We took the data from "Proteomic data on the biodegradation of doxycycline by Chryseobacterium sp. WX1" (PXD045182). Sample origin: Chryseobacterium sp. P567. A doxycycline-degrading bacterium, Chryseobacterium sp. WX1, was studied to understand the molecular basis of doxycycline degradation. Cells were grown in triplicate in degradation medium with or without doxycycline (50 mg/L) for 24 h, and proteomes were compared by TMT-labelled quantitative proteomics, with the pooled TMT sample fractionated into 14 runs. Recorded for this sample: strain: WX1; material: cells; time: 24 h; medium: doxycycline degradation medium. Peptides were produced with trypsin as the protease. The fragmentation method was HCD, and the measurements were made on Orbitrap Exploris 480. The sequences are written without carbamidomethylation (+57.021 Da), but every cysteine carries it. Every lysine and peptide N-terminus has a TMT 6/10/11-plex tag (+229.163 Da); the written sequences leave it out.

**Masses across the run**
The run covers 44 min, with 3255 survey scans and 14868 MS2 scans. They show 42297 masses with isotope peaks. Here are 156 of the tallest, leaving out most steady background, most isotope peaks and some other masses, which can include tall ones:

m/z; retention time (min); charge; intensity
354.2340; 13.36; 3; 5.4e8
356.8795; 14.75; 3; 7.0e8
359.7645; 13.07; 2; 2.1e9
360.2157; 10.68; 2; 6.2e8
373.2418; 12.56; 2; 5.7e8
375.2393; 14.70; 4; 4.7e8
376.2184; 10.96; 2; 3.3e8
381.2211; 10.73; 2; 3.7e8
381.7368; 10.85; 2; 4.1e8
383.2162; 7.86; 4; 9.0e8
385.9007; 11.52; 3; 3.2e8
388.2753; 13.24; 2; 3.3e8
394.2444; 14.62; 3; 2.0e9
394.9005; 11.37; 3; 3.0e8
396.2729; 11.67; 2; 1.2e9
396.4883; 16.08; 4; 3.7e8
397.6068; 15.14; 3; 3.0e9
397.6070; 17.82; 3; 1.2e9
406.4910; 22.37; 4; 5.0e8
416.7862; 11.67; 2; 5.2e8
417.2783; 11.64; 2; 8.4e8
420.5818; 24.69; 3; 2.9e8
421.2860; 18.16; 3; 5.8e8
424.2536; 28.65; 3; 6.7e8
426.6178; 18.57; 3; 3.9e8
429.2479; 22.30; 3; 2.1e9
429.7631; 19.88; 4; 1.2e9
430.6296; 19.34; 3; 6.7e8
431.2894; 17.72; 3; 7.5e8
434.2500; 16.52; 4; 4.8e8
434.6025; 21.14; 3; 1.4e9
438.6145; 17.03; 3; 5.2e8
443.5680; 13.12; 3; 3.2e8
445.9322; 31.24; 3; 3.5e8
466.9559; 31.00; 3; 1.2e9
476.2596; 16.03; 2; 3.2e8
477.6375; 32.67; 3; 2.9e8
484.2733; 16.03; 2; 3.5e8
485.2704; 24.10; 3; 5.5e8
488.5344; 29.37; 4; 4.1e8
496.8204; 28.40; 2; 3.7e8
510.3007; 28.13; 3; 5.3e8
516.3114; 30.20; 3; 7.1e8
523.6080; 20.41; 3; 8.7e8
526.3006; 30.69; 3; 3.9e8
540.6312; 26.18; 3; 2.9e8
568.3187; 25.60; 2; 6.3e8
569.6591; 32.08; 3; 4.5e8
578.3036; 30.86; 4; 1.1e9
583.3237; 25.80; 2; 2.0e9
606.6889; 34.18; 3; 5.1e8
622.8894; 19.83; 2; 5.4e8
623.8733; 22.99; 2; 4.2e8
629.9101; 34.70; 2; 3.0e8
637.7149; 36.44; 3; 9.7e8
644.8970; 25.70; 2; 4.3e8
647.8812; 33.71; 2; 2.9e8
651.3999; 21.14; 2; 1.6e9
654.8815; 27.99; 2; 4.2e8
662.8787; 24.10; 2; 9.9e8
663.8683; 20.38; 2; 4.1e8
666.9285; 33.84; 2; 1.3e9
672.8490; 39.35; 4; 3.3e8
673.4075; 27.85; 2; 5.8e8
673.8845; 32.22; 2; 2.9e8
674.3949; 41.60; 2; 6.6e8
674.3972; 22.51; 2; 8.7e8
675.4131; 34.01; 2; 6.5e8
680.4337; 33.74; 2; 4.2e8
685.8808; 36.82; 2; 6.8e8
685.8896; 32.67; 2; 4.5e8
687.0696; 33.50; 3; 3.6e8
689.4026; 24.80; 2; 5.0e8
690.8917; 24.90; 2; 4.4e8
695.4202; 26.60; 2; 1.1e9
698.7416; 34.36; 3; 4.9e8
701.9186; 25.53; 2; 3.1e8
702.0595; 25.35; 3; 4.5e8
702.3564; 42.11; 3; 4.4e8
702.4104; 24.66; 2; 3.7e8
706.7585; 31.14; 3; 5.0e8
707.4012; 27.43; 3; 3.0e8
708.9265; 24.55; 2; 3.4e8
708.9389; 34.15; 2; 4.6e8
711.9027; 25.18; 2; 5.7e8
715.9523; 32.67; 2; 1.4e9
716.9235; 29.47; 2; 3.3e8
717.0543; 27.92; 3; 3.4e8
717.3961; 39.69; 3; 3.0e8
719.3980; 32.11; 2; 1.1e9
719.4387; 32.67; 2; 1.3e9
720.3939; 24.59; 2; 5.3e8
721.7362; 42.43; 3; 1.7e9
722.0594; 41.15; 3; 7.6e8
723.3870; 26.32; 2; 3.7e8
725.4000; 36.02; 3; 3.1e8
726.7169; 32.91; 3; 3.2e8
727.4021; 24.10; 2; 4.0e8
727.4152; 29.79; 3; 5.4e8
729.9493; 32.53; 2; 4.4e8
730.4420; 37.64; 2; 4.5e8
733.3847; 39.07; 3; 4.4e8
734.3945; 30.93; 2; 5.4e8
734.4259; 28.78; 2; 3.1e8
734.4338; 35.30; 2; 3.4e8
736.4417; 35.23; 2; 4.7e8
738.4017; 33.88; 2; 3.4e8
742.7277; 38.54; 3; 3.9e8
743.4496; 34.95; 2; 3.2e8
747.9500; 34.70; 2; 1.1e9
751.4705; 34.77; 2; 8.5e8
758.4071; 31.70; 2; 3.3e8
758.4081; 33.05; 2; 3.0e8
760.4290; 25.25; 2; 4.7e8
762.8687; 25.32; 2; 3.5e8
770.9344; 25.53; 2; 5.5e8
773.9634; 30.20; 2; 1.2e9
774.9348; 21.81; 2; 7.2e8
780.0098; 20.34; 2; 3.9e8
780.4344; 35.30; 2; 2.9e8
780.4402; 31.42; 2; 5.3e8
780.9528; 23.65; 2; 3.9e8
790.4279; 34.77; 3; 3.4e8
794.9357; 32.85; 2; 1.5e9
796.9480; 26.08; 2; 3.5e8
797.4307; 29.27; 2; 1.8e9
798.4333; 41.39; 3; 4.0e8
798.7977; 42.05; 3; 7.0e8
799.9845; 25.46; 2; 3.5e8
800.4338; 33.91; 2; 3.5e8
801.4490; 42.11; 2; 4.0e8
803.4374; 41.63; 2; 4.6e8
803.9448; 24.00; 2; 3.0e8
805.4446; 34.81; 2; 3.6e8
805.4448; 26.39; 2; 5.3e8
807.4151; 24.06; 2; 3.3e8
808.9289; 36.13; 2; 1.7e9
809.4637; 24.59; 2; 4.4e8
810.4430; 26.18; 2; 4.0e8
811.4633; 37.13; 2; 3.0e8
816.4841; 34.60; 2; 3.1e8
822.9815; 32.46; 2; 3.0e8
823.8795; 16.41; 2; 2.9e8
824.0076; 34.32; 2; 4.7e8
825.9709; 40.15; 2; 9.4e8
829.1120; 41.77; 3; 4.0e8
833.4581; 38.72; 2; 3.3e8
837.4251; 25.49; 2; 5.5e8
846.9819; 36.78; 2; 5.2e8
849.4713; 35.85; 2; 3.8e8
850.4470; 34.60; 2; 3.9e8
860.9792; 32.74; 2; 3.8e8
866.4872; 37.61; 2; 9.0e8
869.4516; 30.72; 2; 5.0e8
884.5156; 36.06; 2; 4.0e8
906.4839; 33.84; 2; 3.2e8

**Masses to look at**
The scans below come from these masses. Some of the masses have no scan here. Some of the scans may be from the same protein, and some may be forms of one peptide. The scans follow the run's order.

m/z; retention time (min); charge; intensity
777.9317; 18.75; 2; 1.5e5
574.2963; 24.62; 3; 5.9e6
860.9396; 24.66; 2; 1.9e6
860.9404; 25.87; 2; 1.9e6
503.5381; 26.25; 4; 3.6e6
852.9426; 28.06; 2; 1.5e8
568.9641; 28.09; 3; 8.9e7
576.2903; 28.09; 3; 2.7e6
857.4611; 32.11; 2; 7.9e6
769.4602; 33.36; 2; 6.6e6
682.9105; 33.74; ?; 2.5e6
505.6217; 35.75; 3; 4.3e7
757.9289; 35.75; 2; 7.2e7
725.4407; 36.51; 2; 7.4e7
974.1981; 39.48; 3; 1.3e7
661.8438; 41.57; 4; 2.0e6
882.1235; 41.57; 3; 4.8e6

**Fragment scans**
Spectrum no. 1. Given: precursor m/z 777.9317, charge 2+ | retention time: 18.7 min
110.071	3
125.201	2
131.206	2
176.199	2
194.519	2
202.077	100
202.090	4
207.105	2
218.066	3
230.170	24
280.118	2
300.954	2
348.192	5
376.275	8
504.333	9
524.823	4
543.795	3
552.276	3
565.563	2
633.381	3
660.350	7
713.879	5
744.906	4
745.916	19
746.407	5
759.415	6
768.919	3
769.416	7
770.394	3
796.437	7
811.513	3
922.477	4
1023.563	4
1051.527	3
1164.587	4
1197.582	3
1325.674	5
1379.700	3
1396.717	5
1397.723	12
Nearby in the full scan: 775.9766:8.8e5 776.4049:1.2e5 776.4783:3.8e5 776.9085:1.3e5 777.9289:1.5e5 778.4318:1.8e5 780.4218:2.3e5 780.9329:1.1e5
Ion assignments:
376.275  y1 +K
504.333  y2 +Q
633.381  y3 +E
796.437  y4 +Y
1023.563  y7 +GAV
660.350  b5
759.415  b6 +V
922.477  b7 +Y
1051.527  b8 +E
768.919  precursor-H2O++
769.416  precursor-NH3++
230.170  cleaved tag
Hits:
- SSQGAVYEQK: near certain, 99%
Protein: Protein translocase subunit SecA (secA, A0A411DSH7, Chryseobacterium indologenes)

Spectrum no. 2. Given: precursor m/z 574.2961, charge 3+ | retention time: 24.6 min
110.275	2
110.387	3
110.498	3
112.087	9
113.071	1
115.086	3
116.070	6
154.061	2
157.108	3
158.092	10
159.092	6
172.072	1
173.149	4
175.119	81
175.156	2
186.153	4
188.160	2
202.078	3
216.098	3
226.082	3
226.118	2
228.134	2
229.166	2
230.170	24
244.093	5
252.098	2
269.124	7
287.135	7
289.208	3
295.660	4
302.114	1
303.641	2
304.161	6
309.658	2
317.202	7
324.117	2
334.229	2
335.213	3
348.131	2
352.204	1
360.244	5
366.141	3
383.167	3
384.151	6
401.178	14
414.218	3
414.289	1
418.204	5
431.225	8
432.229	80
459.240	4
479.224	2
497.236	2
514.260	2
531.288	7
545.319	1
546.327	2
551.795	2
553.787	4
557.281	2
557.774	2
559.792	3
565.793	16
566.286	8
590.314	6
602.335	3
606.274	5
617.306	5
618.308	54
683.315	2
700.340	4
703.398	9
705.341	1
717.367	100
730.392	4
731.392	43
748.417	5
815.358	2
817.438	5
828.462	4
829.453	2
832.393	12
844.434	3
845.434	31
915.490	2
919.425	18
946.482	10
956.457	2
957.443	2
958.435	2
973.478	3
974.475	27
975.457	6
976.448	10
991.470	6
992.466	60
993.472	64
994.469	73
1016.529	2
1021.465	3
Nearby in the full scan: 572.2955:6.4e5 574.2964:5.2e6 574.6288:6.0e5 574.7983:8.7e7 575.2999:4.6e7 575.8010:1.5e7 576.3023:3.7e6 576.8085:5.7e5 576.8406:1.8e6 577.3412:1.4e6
Ion assignments:
175.119  y1 +R
731.392  y6
828.462  y7 +P
915.490  y8 +S
1016.529  y9 +T
459.240  b2 +DN
606.274  b3 +M[+15.9949]
705.341  b4 +V
157.108  y1-H2O
158.092  y1-NH3
317.202  a1
112.087  R-NH3 immonium
230.170  cleaved tag
Hits:
- DNM[+15.9949]VTSPSELVQR: very likely, 90%
Protein: Protein translocase subunit SecA (secA, A0A411DSH7, Chryseobacterium indologenes)

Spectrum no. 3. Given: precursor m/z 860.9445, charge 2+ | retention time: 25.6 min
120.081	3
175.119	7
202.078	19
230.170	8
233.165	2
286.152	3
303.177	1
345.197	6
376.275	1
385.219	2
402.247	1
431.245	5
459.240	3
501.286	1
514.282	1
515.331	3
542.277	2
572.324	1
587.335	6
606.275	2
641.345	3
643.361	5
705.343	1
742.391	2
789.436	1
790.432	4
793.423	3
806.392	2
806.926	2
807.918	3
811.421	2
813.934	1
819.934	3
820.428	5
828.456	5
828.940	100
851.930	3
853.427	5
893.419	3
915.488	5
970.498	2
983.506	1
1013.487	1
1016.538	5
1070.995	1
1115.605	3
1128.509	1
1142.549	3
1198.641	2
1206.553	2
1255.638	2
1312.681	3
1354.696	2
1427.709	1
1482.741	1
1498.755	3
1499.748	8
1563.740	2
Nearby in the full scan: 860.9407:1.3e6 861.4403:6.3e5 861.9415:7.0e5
Same neutral mass as scan 2, in a different charge state. The peaks in common include that scan's b2, b3, b4, y1, y7, y8 and y9.
Ion assignments:
175.119  y1 +R
303.177  y2 +Q
402.247  y3 +V
515.331  y4 +L
828.456  y7 +PSE
915.488  y8 +S
1016.538  y9 +T
1115.605  y10 +V
345.197  b1 +D
459.240  b2 +N
606.275  b3 +M[+15.9949]
705.343  b4 +V
806.392  b5 +T
893.419  b6 +S
1206.553  b9 +PSE
286.152  y2-NH3
385.219  y3-NH3
1198.641  y11-CH4SO
1312.681  y12-CH4SO
542.277  b3-CH4SO
641.345  b4-CH4SO
742.391  b5-CH4SO
1142.549  b9-CH4SO
1255.638  b10-CH4SO
1354.696  b11-CH4SO
431.245  a2
828.940  precursor-CH4SO++
851.930  precursor-H2O++
230.170  cleaved tag
Hits:
- DNM[+15.9949]VTSPSELVQR: near certain, 99%
Protein: Protein translocase subunit SecA (secA, A0A411DSH7, Chryseobacterium indologenes)

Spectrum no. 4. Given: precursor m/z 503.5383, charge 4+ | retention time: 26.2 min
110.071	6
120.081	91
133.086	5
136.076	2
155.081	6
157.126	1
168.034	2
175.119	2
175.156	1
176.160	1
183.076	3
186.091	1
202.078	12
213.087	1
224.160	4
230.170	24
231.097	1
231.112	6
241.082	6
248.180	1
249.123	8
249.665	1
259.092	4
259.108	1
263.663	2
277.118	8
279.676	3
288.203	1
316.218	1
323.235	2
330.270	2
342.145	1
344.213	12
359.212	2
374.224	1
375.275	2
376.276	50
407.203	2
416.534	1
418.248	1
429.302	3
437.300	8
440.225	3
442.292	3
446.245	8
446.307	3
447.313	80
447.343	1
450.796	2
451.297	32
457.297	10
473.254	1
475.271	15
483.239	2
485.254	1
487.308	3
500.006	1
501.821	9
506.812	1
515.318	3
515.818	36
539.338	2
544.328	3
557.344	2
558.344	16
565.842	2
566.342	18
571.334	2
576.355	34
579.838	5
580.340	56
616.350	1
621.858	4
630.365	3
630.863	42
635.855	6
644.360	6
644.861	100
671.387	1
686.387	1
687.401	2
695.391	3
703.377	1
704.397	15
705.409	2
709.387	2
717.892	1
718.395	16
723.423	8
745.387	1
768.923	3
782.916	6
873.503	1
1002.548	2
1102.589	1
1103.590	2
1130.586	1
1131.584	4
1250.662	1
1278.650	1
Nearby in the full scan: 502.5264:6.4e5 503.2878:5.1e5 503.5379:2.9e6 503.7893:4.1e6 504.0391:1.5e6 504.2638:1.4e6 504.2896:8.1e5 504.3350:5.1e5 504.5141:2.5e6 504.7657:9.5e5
Ion assignments:
376.276  y1 +K
447.313  y2 +A
224.160  y2++
576.355  y3 +E
723.423  y4 +F
344.213  b1 +N
457.297  b2 +L
544.328  b3 +S
451.297  b4++ +K
515.818  b5++ +E
580.340  b6++ +E
644.861  b7++ +E
718.395  b8++ +F
782.916  b9++ +E
558.344  y3-H2O
279.676  y3-H2O++
705.409  y4-H2O
768.923  y9-H2O++
442.292  b4-H2O++
506.812  b5-H2O++
571.334  b6-H2O++
635.855  b7-H2O++
709.387  b8-H2O++
316.218  a1
429.302  a2
231.097  internal EE-CO
241.082  internal EE-H2O
249.123  internal EF-CO
259.092  internal EE
259.108  internal EF-H2O
277.118  internal EF
487.308  internal KE
616.350  internal KEE
703.377  internal SKEE
745.387  internal KEEE
120.081  F immonium
230.170  cleaved tag
Hits:
- NLSKEEEFEAK: near certain, 99%
Protein: Protein translocase subunit SecA (secA, A0A411DSH7, Chryseobacterium indologenes)

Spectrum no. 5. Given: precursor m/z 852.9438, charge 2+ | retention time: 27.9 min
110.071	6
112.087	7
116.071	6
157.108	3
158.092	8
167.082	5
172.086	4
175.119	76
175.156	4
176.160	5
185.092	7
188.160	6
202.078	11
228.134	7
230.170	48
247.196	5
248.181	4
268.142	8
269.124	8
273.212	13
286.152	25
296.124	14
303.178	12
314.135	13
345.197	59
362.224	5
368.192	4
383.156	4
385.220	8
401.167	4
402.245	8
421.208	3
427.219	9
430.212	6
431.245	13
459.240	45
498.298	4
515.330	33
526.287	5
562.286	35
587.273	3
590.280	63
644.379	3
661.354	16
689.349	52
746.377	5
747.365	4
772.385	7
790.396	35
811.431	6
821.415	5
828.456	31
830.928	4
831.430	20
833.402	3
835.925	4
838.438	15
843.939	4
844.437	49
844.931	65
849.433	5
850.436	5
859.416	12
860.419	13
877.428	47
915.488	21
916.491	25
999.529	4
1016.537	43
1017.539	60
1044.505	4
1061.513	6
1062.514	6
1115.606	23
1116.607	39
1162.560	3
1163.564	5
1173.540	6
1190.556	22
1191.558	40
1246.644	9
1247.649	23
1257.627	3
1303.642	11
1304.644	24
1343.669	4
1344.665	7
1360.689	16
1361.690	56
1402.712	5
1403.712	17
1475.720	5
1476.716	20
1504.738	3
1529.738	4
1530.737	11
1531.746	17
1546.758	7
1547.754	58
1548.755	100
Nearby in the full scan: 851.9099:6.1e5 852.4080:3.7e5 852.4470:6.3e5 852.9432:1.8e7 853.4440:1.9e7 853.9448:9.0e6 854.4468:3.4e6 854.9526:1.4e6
Against scan 2, this peptide measures about 15.99 Da lighter. Shared peaks include scan 2's b2, y1, y7, y8 and y9. Moved by the same mass: scan 2's b3 to 590.280, b4 to 689.349.
Ion assignments:
175.119  y1 +R
303.178  y2 +Q
402.245  y3 +V
515.330  y4 +L
644.379  y5 +E
828.456  y7 +PS
915.488  y8 +S
1016.537  y9 +T
1115.606  y10 +V
1246.644  y11 +M
1360.689  y12 +N
345.197  b1 +D
459.240  b2 +N
590.280  b3 +M
689.349  b4 +V
790.396  b5 +T
877.428  b6 +S
1061.513  b8 +PS
1190.556  b9 +E
1303.642  b10 +L
1402.712  b11 +V
157.108  y1-H2O
158.092  y1-NH3
286.152  y2-NH3
385.220  y3-NH3
498.298  y4-NH3
811.431  y7-NH3
1343.669  y12-NH3
772.385  b5-H2O
859.416  b6-H2O
1173.540  b9-NH3
431.245  a2
562.286  a3
661.354  a4
849.433  a6
1162.560  a9
843.939  precursor-H2O++
844.437  precursor-NH3++
167.082  internal SP-H2O
185.092  internal SP
228.134  internal VQ
296.124  internal PSE-H2O
314.135  internal PSE
401.167  internal SPSE
427.219  internal PSEL
526.287  internal PSELV
112.087  R-NH3 immonium
230.170  cleaved tag
850.436  a6 isotope
860.419  b6-H2O isotope
1062.514  b8 isotope
Hits:
- DNMVTSPSELVQR: near certain, 99%
Protein: Protein translocase subunit SecA (secA, A0A411DSH7, Chryseobacterium indologenes)

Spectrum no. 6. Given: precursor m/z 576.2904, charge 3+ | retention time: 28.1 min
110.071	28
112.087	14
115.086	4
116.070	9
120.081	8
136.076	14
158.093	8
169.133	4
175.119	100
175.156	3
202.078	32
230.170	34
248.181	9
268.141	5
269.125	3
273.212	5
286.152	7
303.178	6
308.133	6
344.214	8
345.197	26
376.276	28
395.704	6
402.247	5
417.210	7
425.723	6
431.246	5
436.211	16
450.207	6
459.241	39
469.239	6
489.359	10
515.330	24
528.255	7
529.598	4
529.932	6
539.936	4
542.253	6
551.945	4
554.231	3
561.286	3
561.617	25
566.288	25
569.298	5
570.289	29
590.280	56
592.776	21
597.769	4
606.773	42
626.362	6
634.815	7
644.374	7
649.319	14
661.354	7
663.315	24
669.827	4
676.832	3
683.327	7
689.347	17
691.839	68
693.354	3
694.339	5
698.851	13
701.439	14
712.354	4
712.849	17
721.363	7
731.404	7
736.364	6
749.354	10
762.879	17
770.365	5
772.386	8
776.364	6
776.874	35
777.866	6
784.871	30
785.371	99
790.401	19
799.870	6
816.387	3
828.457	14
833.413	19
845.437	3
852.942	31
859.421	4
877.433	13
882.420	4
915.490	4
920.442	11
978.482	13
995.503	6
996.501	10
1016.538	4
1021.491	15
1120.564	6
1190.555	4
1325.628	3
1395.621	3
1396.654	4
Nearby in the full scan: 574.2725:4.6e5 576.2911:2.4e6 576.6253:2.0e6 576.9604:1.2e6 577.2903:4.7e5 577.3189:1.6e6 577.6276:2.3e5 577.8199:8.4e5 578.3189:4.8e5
Ion assignments: none
Hits: no confident match

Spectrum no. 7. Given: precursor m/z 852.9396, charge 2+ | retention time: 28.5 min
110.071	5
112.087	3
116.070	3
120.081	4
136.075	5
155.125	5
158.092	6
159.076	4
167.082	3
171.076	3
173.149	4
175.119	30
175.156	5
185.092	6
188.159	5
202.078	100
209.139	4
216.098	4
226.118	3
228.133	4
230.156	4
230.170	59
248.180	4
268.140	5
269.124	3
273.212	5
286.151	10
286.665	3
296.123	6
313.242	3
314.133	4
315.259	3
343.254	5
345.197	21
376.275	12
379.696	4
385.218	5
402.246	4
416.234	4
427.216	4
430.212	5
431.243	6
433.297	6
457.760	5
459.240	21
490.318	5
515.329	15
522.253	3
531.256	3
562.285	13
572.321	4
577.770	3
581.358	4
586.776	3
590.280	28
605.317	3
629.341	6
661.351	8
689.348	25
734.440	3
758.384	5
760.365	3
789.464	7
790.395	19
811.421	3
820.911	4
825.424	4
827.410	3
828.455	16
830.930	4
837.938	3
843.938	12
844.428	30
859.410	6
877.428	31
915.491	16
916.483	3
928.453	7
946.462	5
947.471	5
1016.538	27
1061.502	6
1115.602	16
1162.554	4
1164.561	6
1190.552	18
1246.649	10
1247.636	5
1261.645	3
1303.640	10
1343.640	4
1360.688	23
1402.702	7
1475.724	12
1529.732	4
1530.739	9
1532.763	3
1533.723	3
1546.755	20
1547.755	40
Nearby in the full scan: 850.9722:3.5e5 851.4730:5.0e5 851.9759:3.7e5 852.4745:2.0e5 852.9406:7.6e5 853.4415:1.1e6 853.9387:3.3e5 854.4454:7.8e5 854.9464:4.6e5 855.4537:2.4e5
Same precursor as scan 5. Shared peaks include scan 5's y3, y4, y7, y8, y9, y10, y11 and y12.
Ion assignments:
175.119  y1 +R
402.246  y3 +VQ
515.329  y4 +L
828.455  y7 +PSE
915.491  y8 +S
1016.538  y9 +T
1115.602  y10 +V
1246.649  y11 +M
1360.688  y12 +N
345.197  b1 +D
459.240  b2 +N
590.280  b3 +M
689.348  b4 +V
790.395  b5 +T
877.428  b6 +S
1061.502  b8 +PS
1190.552  b9 +E
1303.640  b10 +L
1402.702  b11 +V
158.092  y1-NH3
286.151  y2-NH3
385.218  y3-NH3
859.410  b6-H2O
431.243  a2
562.285  a3
661.351  a4
1162.554  a9
843.938  precursor-H2O++
844.428  precursor-NH3++
167.082  internal SP-H2O
185.092  internal SP
228.133  internal VQ
296.123  internal PSE-H2O
314.133  internal PSE
427.216  internal PSEL
112.087  R-NH3 immonium
230.170  cleaved tag
Hits:
- DNMVTSPSELVQR: near certain, 99%
Protein: Protein translocase subunit SecA (secA, A0A411DSH7, Chryseobacterium indologenes)

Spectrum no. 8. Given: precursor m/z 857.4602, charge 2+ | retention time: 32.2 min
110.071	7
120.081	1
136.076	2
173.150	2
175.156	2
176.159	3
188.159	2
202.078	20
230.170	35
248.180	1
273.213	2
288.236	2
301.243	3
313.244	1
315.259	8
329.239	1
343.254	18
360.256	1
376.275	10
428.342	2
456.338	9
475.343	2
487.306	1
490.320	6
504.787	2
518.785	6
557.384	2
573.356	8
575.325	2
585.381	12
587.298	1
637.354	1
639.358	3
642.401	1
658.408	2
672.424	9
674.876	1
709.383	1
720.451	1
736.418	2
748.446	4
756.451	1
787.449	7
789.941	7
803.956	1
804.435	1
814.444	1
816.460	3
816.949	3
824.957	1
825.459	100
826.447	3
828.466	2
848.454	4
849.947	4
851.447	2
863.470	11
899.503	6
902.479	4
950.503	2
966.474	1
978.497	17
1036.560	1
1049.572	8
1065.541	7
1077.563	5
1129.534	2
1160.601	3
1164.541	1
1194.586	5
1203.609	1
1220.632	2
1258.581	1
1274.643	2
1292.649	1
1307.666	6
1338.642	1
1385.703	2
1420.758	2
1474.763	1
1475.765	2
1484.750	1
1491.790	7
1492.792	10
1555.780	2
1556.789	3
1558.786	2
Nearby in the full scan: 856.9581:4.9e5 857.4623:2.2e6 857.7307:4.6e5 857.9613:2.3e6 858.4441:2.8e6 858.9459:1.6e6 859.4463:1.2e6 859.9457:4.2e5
Ion assignments:
376.275  y1 +K
490.320  y2 +N
637.354  y3 +M[+15.9949]
736.418  y4 +V
851.447  y5 +D
966.474  y6 +D
1129.534  y7 +Y
1258.581  y8 +E
343.254  b1 +L
456.338  b2 +L
585.381  b3 +E
748.446  b4 +Y
863.470  b5 +D
978.497  b6 +D
1077.563  b7 +V
1338.642  b9 +M[+15.9949]N
573.356  y3-CH4SO
672.424  y4-CH4SO
787.449  y5-CH4SO
902.479  y6-CH4SO
1065.541  y7-CH4SO
1194.586  y8-CH4SO
1307.666  y9-CH4SO
1160.601  b8-CH4SO
1274.643  b9-CH4SO
315.259  a1
428.342  a2
557.384  a3
720.451  a4
950.503  a6
1049.572  a7
825.459  precursor-CH4SO++
848.454  precursor-H2O++
136.076  Y immonium
230.170  cleaved tag
Hits:
- LLEYDDVM[+15.9949]NK: near certain, 99%
Protein: Protein translocase subunit SecA (secA, A0A411DSH7, Chryseobacterium indologenes)

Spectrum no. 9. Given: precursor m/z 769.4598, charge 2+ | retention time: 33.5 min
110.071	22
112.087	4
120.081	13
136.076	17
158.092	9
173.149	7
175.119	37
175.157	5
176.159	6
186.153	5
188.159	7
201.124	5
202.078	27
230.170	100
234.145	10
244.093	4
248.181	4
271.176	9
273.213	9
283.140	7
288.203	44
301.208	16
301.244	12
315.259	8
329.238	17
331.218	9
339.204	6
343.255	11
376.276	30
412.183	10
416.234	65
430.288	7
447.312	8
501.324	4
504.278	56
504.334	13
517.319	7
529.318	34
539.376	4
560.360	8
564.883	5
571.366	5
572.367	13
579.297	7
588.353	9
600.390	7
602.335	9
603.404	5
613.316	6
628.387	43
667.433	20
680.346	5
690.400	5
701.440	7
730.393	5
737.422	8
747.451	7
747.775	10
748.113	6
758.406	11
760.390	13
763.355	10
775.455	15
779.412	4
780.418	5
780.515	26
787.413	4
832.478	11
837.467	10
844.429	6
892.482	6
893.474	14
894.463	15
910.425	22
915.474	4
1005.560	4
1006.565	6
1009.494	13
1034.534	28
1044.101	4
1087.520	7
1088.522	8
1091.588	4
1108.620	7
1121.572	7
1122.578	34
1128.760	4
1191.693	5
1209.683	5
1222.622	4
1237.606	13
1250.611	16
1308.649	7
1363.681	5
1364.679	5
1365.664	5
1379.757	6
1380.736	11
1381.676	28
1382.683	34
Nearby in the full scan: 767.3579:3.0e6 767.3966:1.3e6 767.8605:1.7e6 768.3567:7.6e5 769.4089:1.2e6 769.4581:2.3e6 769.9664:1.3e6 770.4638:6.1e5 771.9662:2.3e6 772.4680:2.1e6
Ion assignments:
376.276  y1 +K
447.312  y2 +A
690.400  y4 +NE
837.467  y5 +F
1108.620  y8 +SAI
331.218  b1 +T
430.288  b2 +V
517.319  b3 +S
588.353  b4 +A
701.440  b5 +I
1091.588  b8 +FNE
560.360  a4
120.081  F immonium
230.170  cleaved tag
Hits:
- TVSAIFNEAK: likely, 80%
Protein: Protein translocase subunit SecA (secA, A0A411DSH7, Chryseobacterium indologenes), if the peptide is right

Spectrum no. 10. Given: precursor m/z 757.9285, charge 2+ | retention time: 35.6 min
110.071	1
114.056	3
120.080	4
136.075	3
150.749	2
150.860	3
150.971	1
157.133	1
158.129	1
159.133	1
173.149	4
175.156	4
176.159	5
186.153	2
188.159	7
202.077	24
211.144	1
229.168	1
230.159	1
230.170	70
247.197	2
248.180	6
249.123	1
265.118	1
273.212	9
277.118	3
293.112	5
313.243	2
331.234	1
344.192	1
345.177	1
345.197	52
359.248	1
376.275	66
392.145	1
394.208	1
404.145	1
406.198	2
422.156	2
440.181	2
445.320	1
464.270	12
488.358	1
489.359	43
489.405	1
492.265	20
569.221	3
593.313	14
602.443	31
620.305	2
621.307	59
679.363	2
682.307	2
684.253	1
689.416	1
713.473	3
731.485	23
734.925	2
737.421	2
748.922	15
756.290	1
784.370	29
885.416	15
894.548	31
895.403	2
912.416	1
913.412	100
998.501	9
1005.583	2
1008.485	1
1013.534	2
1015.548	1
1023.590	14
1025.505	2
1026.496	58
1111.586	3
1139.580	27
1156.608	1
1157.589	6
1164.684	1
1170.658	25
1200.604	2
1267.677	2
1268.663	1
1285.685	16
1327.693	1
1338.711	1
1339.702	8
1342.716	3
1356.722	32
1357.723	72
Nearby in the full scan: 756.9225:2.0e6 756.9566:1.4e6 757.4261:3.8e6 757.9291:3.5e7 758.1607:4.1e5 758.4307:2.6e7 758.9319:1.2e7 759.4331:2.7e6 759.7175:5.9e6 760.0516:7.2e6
Ion assignments:
376.275  y1 +K
489.359  y2 +I
602.443  y3 +I
731.485  y4 +E
894.548  y5 +Y
1023.590  y6 +E
1170.658  y7 +F
345.197  b1 +D
492.265  b2 +F
621.307  b3 +E
784.370  b4 +Y
913.412  b5 +E
1026.496  b6 +I
1139.580  b7 +I
359.248  y1-NH3
713.473  y4-H2O
1005.583  y6-H2O
895.403  b5-H2O
1008.485  b6-H2O
464.270  a2
593.313  a3
885.416  a5
998.501  a6
1111.586  a7
748.922  precursor-H2O++
249.123  internal FE-CO
265.118  internal EY-CO
277.118  internal FE
293.112  internal EY
404.145  internal EYE-H2O
406.198  internal YEI
422.156  internal EYE
440.181  internal FEY
569.221  internal FEYE
120.080  F immonium
136.075  Y immonium
230.170  cleaved tag
Hits:
- DFEYEIIK: near certain, 99%
Protein: Protein translocase subunit SecA (secA, A0A411DSH7, Chryseobacterium indologenes)

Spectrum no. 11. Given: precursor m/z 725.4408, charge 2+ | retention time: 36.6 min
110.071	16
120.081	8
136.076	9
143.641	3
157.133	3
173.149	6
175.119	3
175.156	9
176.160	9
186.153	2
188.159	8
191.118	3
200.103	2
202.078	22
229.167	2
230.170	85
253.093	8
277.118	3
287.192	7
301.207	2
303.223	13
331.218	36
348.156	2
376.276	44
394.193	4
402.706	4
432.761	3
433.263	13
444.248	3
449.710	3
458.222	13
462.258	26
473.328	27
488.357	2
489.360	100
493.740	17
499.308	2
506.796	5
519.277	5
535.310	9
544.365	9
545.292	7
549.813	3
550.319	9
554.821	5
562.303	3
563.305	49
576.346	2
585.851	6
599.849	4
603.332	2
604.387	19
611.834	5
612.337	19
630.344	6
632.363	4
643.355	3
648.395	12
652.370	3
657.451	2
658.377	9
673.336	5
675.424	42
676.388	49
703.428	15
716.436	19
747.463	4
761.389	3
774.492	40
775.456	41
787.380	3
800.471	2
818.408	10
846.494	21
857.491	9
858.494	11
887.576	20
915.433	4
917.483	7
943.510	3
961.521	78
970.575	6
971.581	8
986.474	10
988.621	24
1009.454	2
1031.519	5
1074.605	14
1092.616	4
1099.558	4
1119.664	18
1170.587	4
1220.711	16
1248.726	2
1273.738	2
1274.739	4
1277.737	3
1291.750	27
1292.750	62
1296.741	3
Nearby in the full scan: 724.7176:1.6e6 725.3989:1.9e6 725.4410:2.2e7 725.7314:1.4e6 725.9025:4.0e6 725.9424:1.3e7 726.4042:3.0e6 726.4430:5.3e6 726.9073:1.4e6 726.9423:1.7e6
Ion assignments:
376.276  y1 +K
489.360  y2 +L
604.387  y3 +D
675.424  y4 +A
774.492  y5 +V
887.576  y6 +I
988.621  y7 +T
1119.664  y8 +M
331.218  b1 +T
462.258  b2 +M
563.305  b3 +T
676.388  b4 +I
775.456  b5 +V
846.494  b6 +A
961.521  b7 +D
1074.605  b8 +L
444.248  b2-H2O
545.292  b3-H2O
658.377  b4-H2O
943.510  b7-H2O
303.223  a1
535.310  a3
648.395  a4
747.463  a5
716.436  precursor-H2O++
230.170  cleaved tag
Hits:
- TMTIVADLK: near certain, 99%
Protein: Protein translocase subunit SecA (secA, A0A411DSH7, Chryseobacterium indologenes)

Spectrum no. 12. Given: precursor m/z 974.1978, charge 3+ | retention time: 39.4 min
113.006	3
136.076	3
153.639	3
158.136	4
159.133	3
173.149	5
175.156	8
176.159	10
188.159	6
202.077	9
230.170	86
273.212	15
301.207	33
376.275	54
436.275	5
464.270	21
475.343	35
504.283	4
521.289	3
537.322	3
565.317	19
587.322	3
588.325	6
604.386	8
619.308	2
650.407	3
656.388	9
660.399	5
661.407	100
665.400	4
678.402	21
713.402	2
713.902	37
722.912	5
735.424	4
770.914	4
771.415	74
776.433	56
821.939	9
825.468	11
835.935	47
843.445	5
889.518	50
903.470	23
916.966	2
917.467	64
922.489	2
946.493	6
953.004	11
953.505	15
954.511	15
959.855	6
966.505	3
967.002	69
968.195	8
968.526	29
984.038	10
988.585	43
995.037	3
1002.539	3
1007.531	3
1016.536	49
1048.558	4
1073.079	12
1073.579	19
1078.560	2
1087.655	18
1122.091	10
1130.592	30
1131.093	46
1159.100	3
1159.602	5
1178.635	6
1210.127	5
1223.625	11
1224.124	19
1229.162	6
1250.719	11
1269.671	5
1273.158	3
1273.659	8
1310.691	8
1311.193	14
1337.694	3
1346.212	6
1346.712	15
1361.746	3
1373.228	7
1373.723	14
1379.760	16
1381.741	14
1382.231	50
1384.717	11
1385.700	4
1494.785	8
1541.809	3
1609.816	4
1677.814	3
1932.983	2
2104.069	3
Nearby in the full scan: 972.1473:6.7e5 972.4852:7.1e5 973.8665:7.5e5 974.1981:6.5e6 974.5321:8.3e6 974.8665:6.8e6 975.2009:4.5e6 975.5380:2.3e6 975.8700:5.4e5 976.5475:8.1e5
Ion assignments:
376.275  y1 +K
475.343  y2 +V
604.386  y3 +E
661.407  y4 +G
776.433  y5 +D
889.518  y6 +I
988.585  y7 +V
1087.655  y8 +V
1250.719  y9 +Y
1379.760  y10 +E
1494.785  y11 +D
1609.816  y12 +D
984.038  y13++ +K
1048.558  y14++ +E
1122.091  y15++ +F
1178.635  y16++ +L
1229.162  y17++ +T
1310.691  y18++ +Y
301.207  b1 +A
464.270  b2 +Y
565.317  b3 +T
678.402  b4 +L
825.468  b5 +F
954.511  b6 +E
656.388  b7++ +K
713.902  b8++ +D
1541.809  b9 +D
771.415  b9++
835.935  b10++ +E
917.467  b11++ +Y
1932.983  b12 +V
967.002  b12++
1016.536  b13++ +V
1073.079  b14++ +I
1130.592  b15++ +D
1159.100  b16++ +G
1223.625  b17++ +E
1273.158  b18++ +V
1361.746  y10-H2O
1007.531  b13-H2O++
273.212  a1
436.275  a2
537.322  a3
650.407  a4
968.195  precursor-H2O+++
968.526  precursor-NH3+++
136.076  Y immonium
230.170  cleaved tag
1073.579  b14++ isotope
1131.093  b15++ isotope
1159.602  b16++ isotope
1224.124  b17++ isotope
1273.659  b18++ isotope
1311.193  y18++ isotope
Hits:
- AYTLFEKDDEYVVIDGEVK: near certain, 99%
Protein: Protein translocase subunit SecA (secA, A0A411DSH7, Chryseobacterium indologenes)

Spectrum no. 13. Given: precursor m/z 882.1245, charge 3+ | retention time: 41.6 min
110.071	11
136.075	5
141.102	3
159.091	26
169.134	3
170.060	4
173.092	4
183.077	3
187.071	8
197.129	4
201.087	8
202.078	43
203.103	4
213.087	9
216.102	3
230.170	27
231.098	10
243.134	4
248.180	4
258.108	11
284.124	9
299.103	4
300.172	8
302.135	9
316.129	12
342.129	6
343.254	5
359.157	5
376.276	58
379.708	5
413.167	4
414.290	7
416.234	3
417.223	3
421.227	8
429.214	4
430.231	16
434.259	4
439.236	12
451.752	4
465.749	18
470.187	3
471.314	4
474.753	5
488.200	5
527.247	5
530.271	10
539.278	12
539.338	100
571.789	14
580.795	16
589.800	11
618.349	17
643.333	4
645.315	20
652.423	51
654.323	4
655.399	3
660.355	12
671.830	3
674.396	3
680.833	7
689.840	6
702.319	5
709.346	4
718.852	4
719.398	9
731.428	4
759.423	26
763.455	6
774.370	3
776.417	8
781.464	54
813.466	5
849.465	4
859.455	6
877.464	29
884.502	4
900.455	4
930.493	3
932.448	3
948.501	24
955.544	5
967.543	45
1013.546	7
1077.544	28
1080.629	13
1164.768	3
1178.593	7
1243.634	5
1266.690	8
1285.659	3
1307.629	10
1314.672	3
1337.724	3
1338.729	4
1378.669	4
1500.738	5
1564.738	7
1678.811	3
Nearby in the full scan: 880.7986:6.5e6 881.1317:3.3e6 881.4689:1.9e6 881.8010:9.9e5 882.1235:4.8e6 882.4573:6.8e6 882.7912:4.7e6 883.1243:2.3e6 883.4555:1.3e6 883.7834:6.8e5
Ion assignments:
376.276  y1 +K
539.338  y2 +Y
652.423  y3 +I
781.464  y4 +E
967.543  y5 +W
1080.629  y6 +L
1266.690  y8 +GE
1337.724  y9 +A
343.254  b1 +L
414.290  b2 +A
471.314  b3 +G
618.349  b4 +M[+15.9949]
719.398  b5 +T
776.417  b6 +G
877.464  b7 +T
948.501  b8 +A
1077.544  b9 +E
1178.593  b10 +T
1307.629  b11 +E
1378.669  b12 +A
1564.738  b14 +GE
763.455  y4-H2O
655.399  b5-CH4SO
813.466  b7-CH4SO
859.455  b7-H2O
884.502  b8-CH4SO
930.493  b8-H2O
1013.546  b9-CH4SO
1243.634  b11-CH4SO
1314.672  b12-CH4SO
1500.738  b14-CH4SO
849.465  a7
173.092  internal TA
183.077  internal AE-H2O
187.071  internal GE
201.087  internal AE
203.103  internal ET-CO
213.087  internal ET-H2O
231.098  internal ET
243.134  internal EL
258.108  internal EAG
284.124  internal TAE-H2O
300.172  internal LW
302.135  internal TAE
316.129  internal WE
359.157  internal GTAE
429.214  internal ELW
136.075  Y immonium
159.091  W immonium
230.170  cleaved tag
1338.729  y9 isotope
Hits:
- LAGM[+15.9949]TGTAETEAGELWEIYK: near certain, 99%
Protein: Protein translocase subunit SecA (secA, A0A411DSH7, Chryseobacterium indologenes)

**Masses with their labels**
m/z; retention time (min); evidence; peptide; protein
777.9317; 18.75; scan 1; SSQGAVYEQK; secA
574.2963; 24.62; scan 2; DNM[+15.9949]VTSPSELVQR; secA
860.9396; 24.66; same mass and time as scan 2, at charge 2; DNM[+15.9949]VTSPSELVQR; secA
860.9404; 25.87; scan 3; DNM[+15.9949]VTSPSELVQR; secA
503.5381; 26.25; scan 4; NLSKEEEFEAK; secA
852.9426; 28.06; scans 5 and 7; DNMVTSPSELVQR; secA
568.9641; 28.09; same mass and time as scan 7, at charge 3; DNMVTSPSELVQR; secA
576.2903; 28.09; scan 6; unlabelled; -
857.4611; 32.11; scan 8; LLEYDDVM[+15.9949]NK; secA
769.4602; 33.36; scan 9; TVSAIFNEAK (uncertain); secA, if the peptide is right
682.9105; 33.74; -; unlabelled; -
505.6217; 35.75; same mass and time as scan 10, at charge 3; DFEYEIIK; secA
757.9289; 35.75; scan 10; DFEYEIIK; secA
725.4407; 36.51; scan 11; TMTIVADLK; secA
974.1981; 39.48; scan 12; AYTLFEKDDEYVVIDGEVK; secA
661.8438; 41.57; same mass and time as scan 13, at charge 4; LAGM[+15.9949]TGTAETEAGELWEIYK; secA
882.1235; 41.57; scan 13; LAGM[+15.9949]TGTAETEAGELWEIYK; secA

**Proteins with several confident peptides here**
- Scans 1, 2, 3, 4, 5, 7, 8, 10, 11, 12 and 13: 8 peptides of Protein translocase subunit SecA (secA, A0A411DSH7, Chryseobacterium indologenes). These scans cover residues 281-293, 465-475, 498-516, 569-588, 798-807, 852-859, 931-939 and 979-988 of its 1024 residues. Scan 9 may belong here too.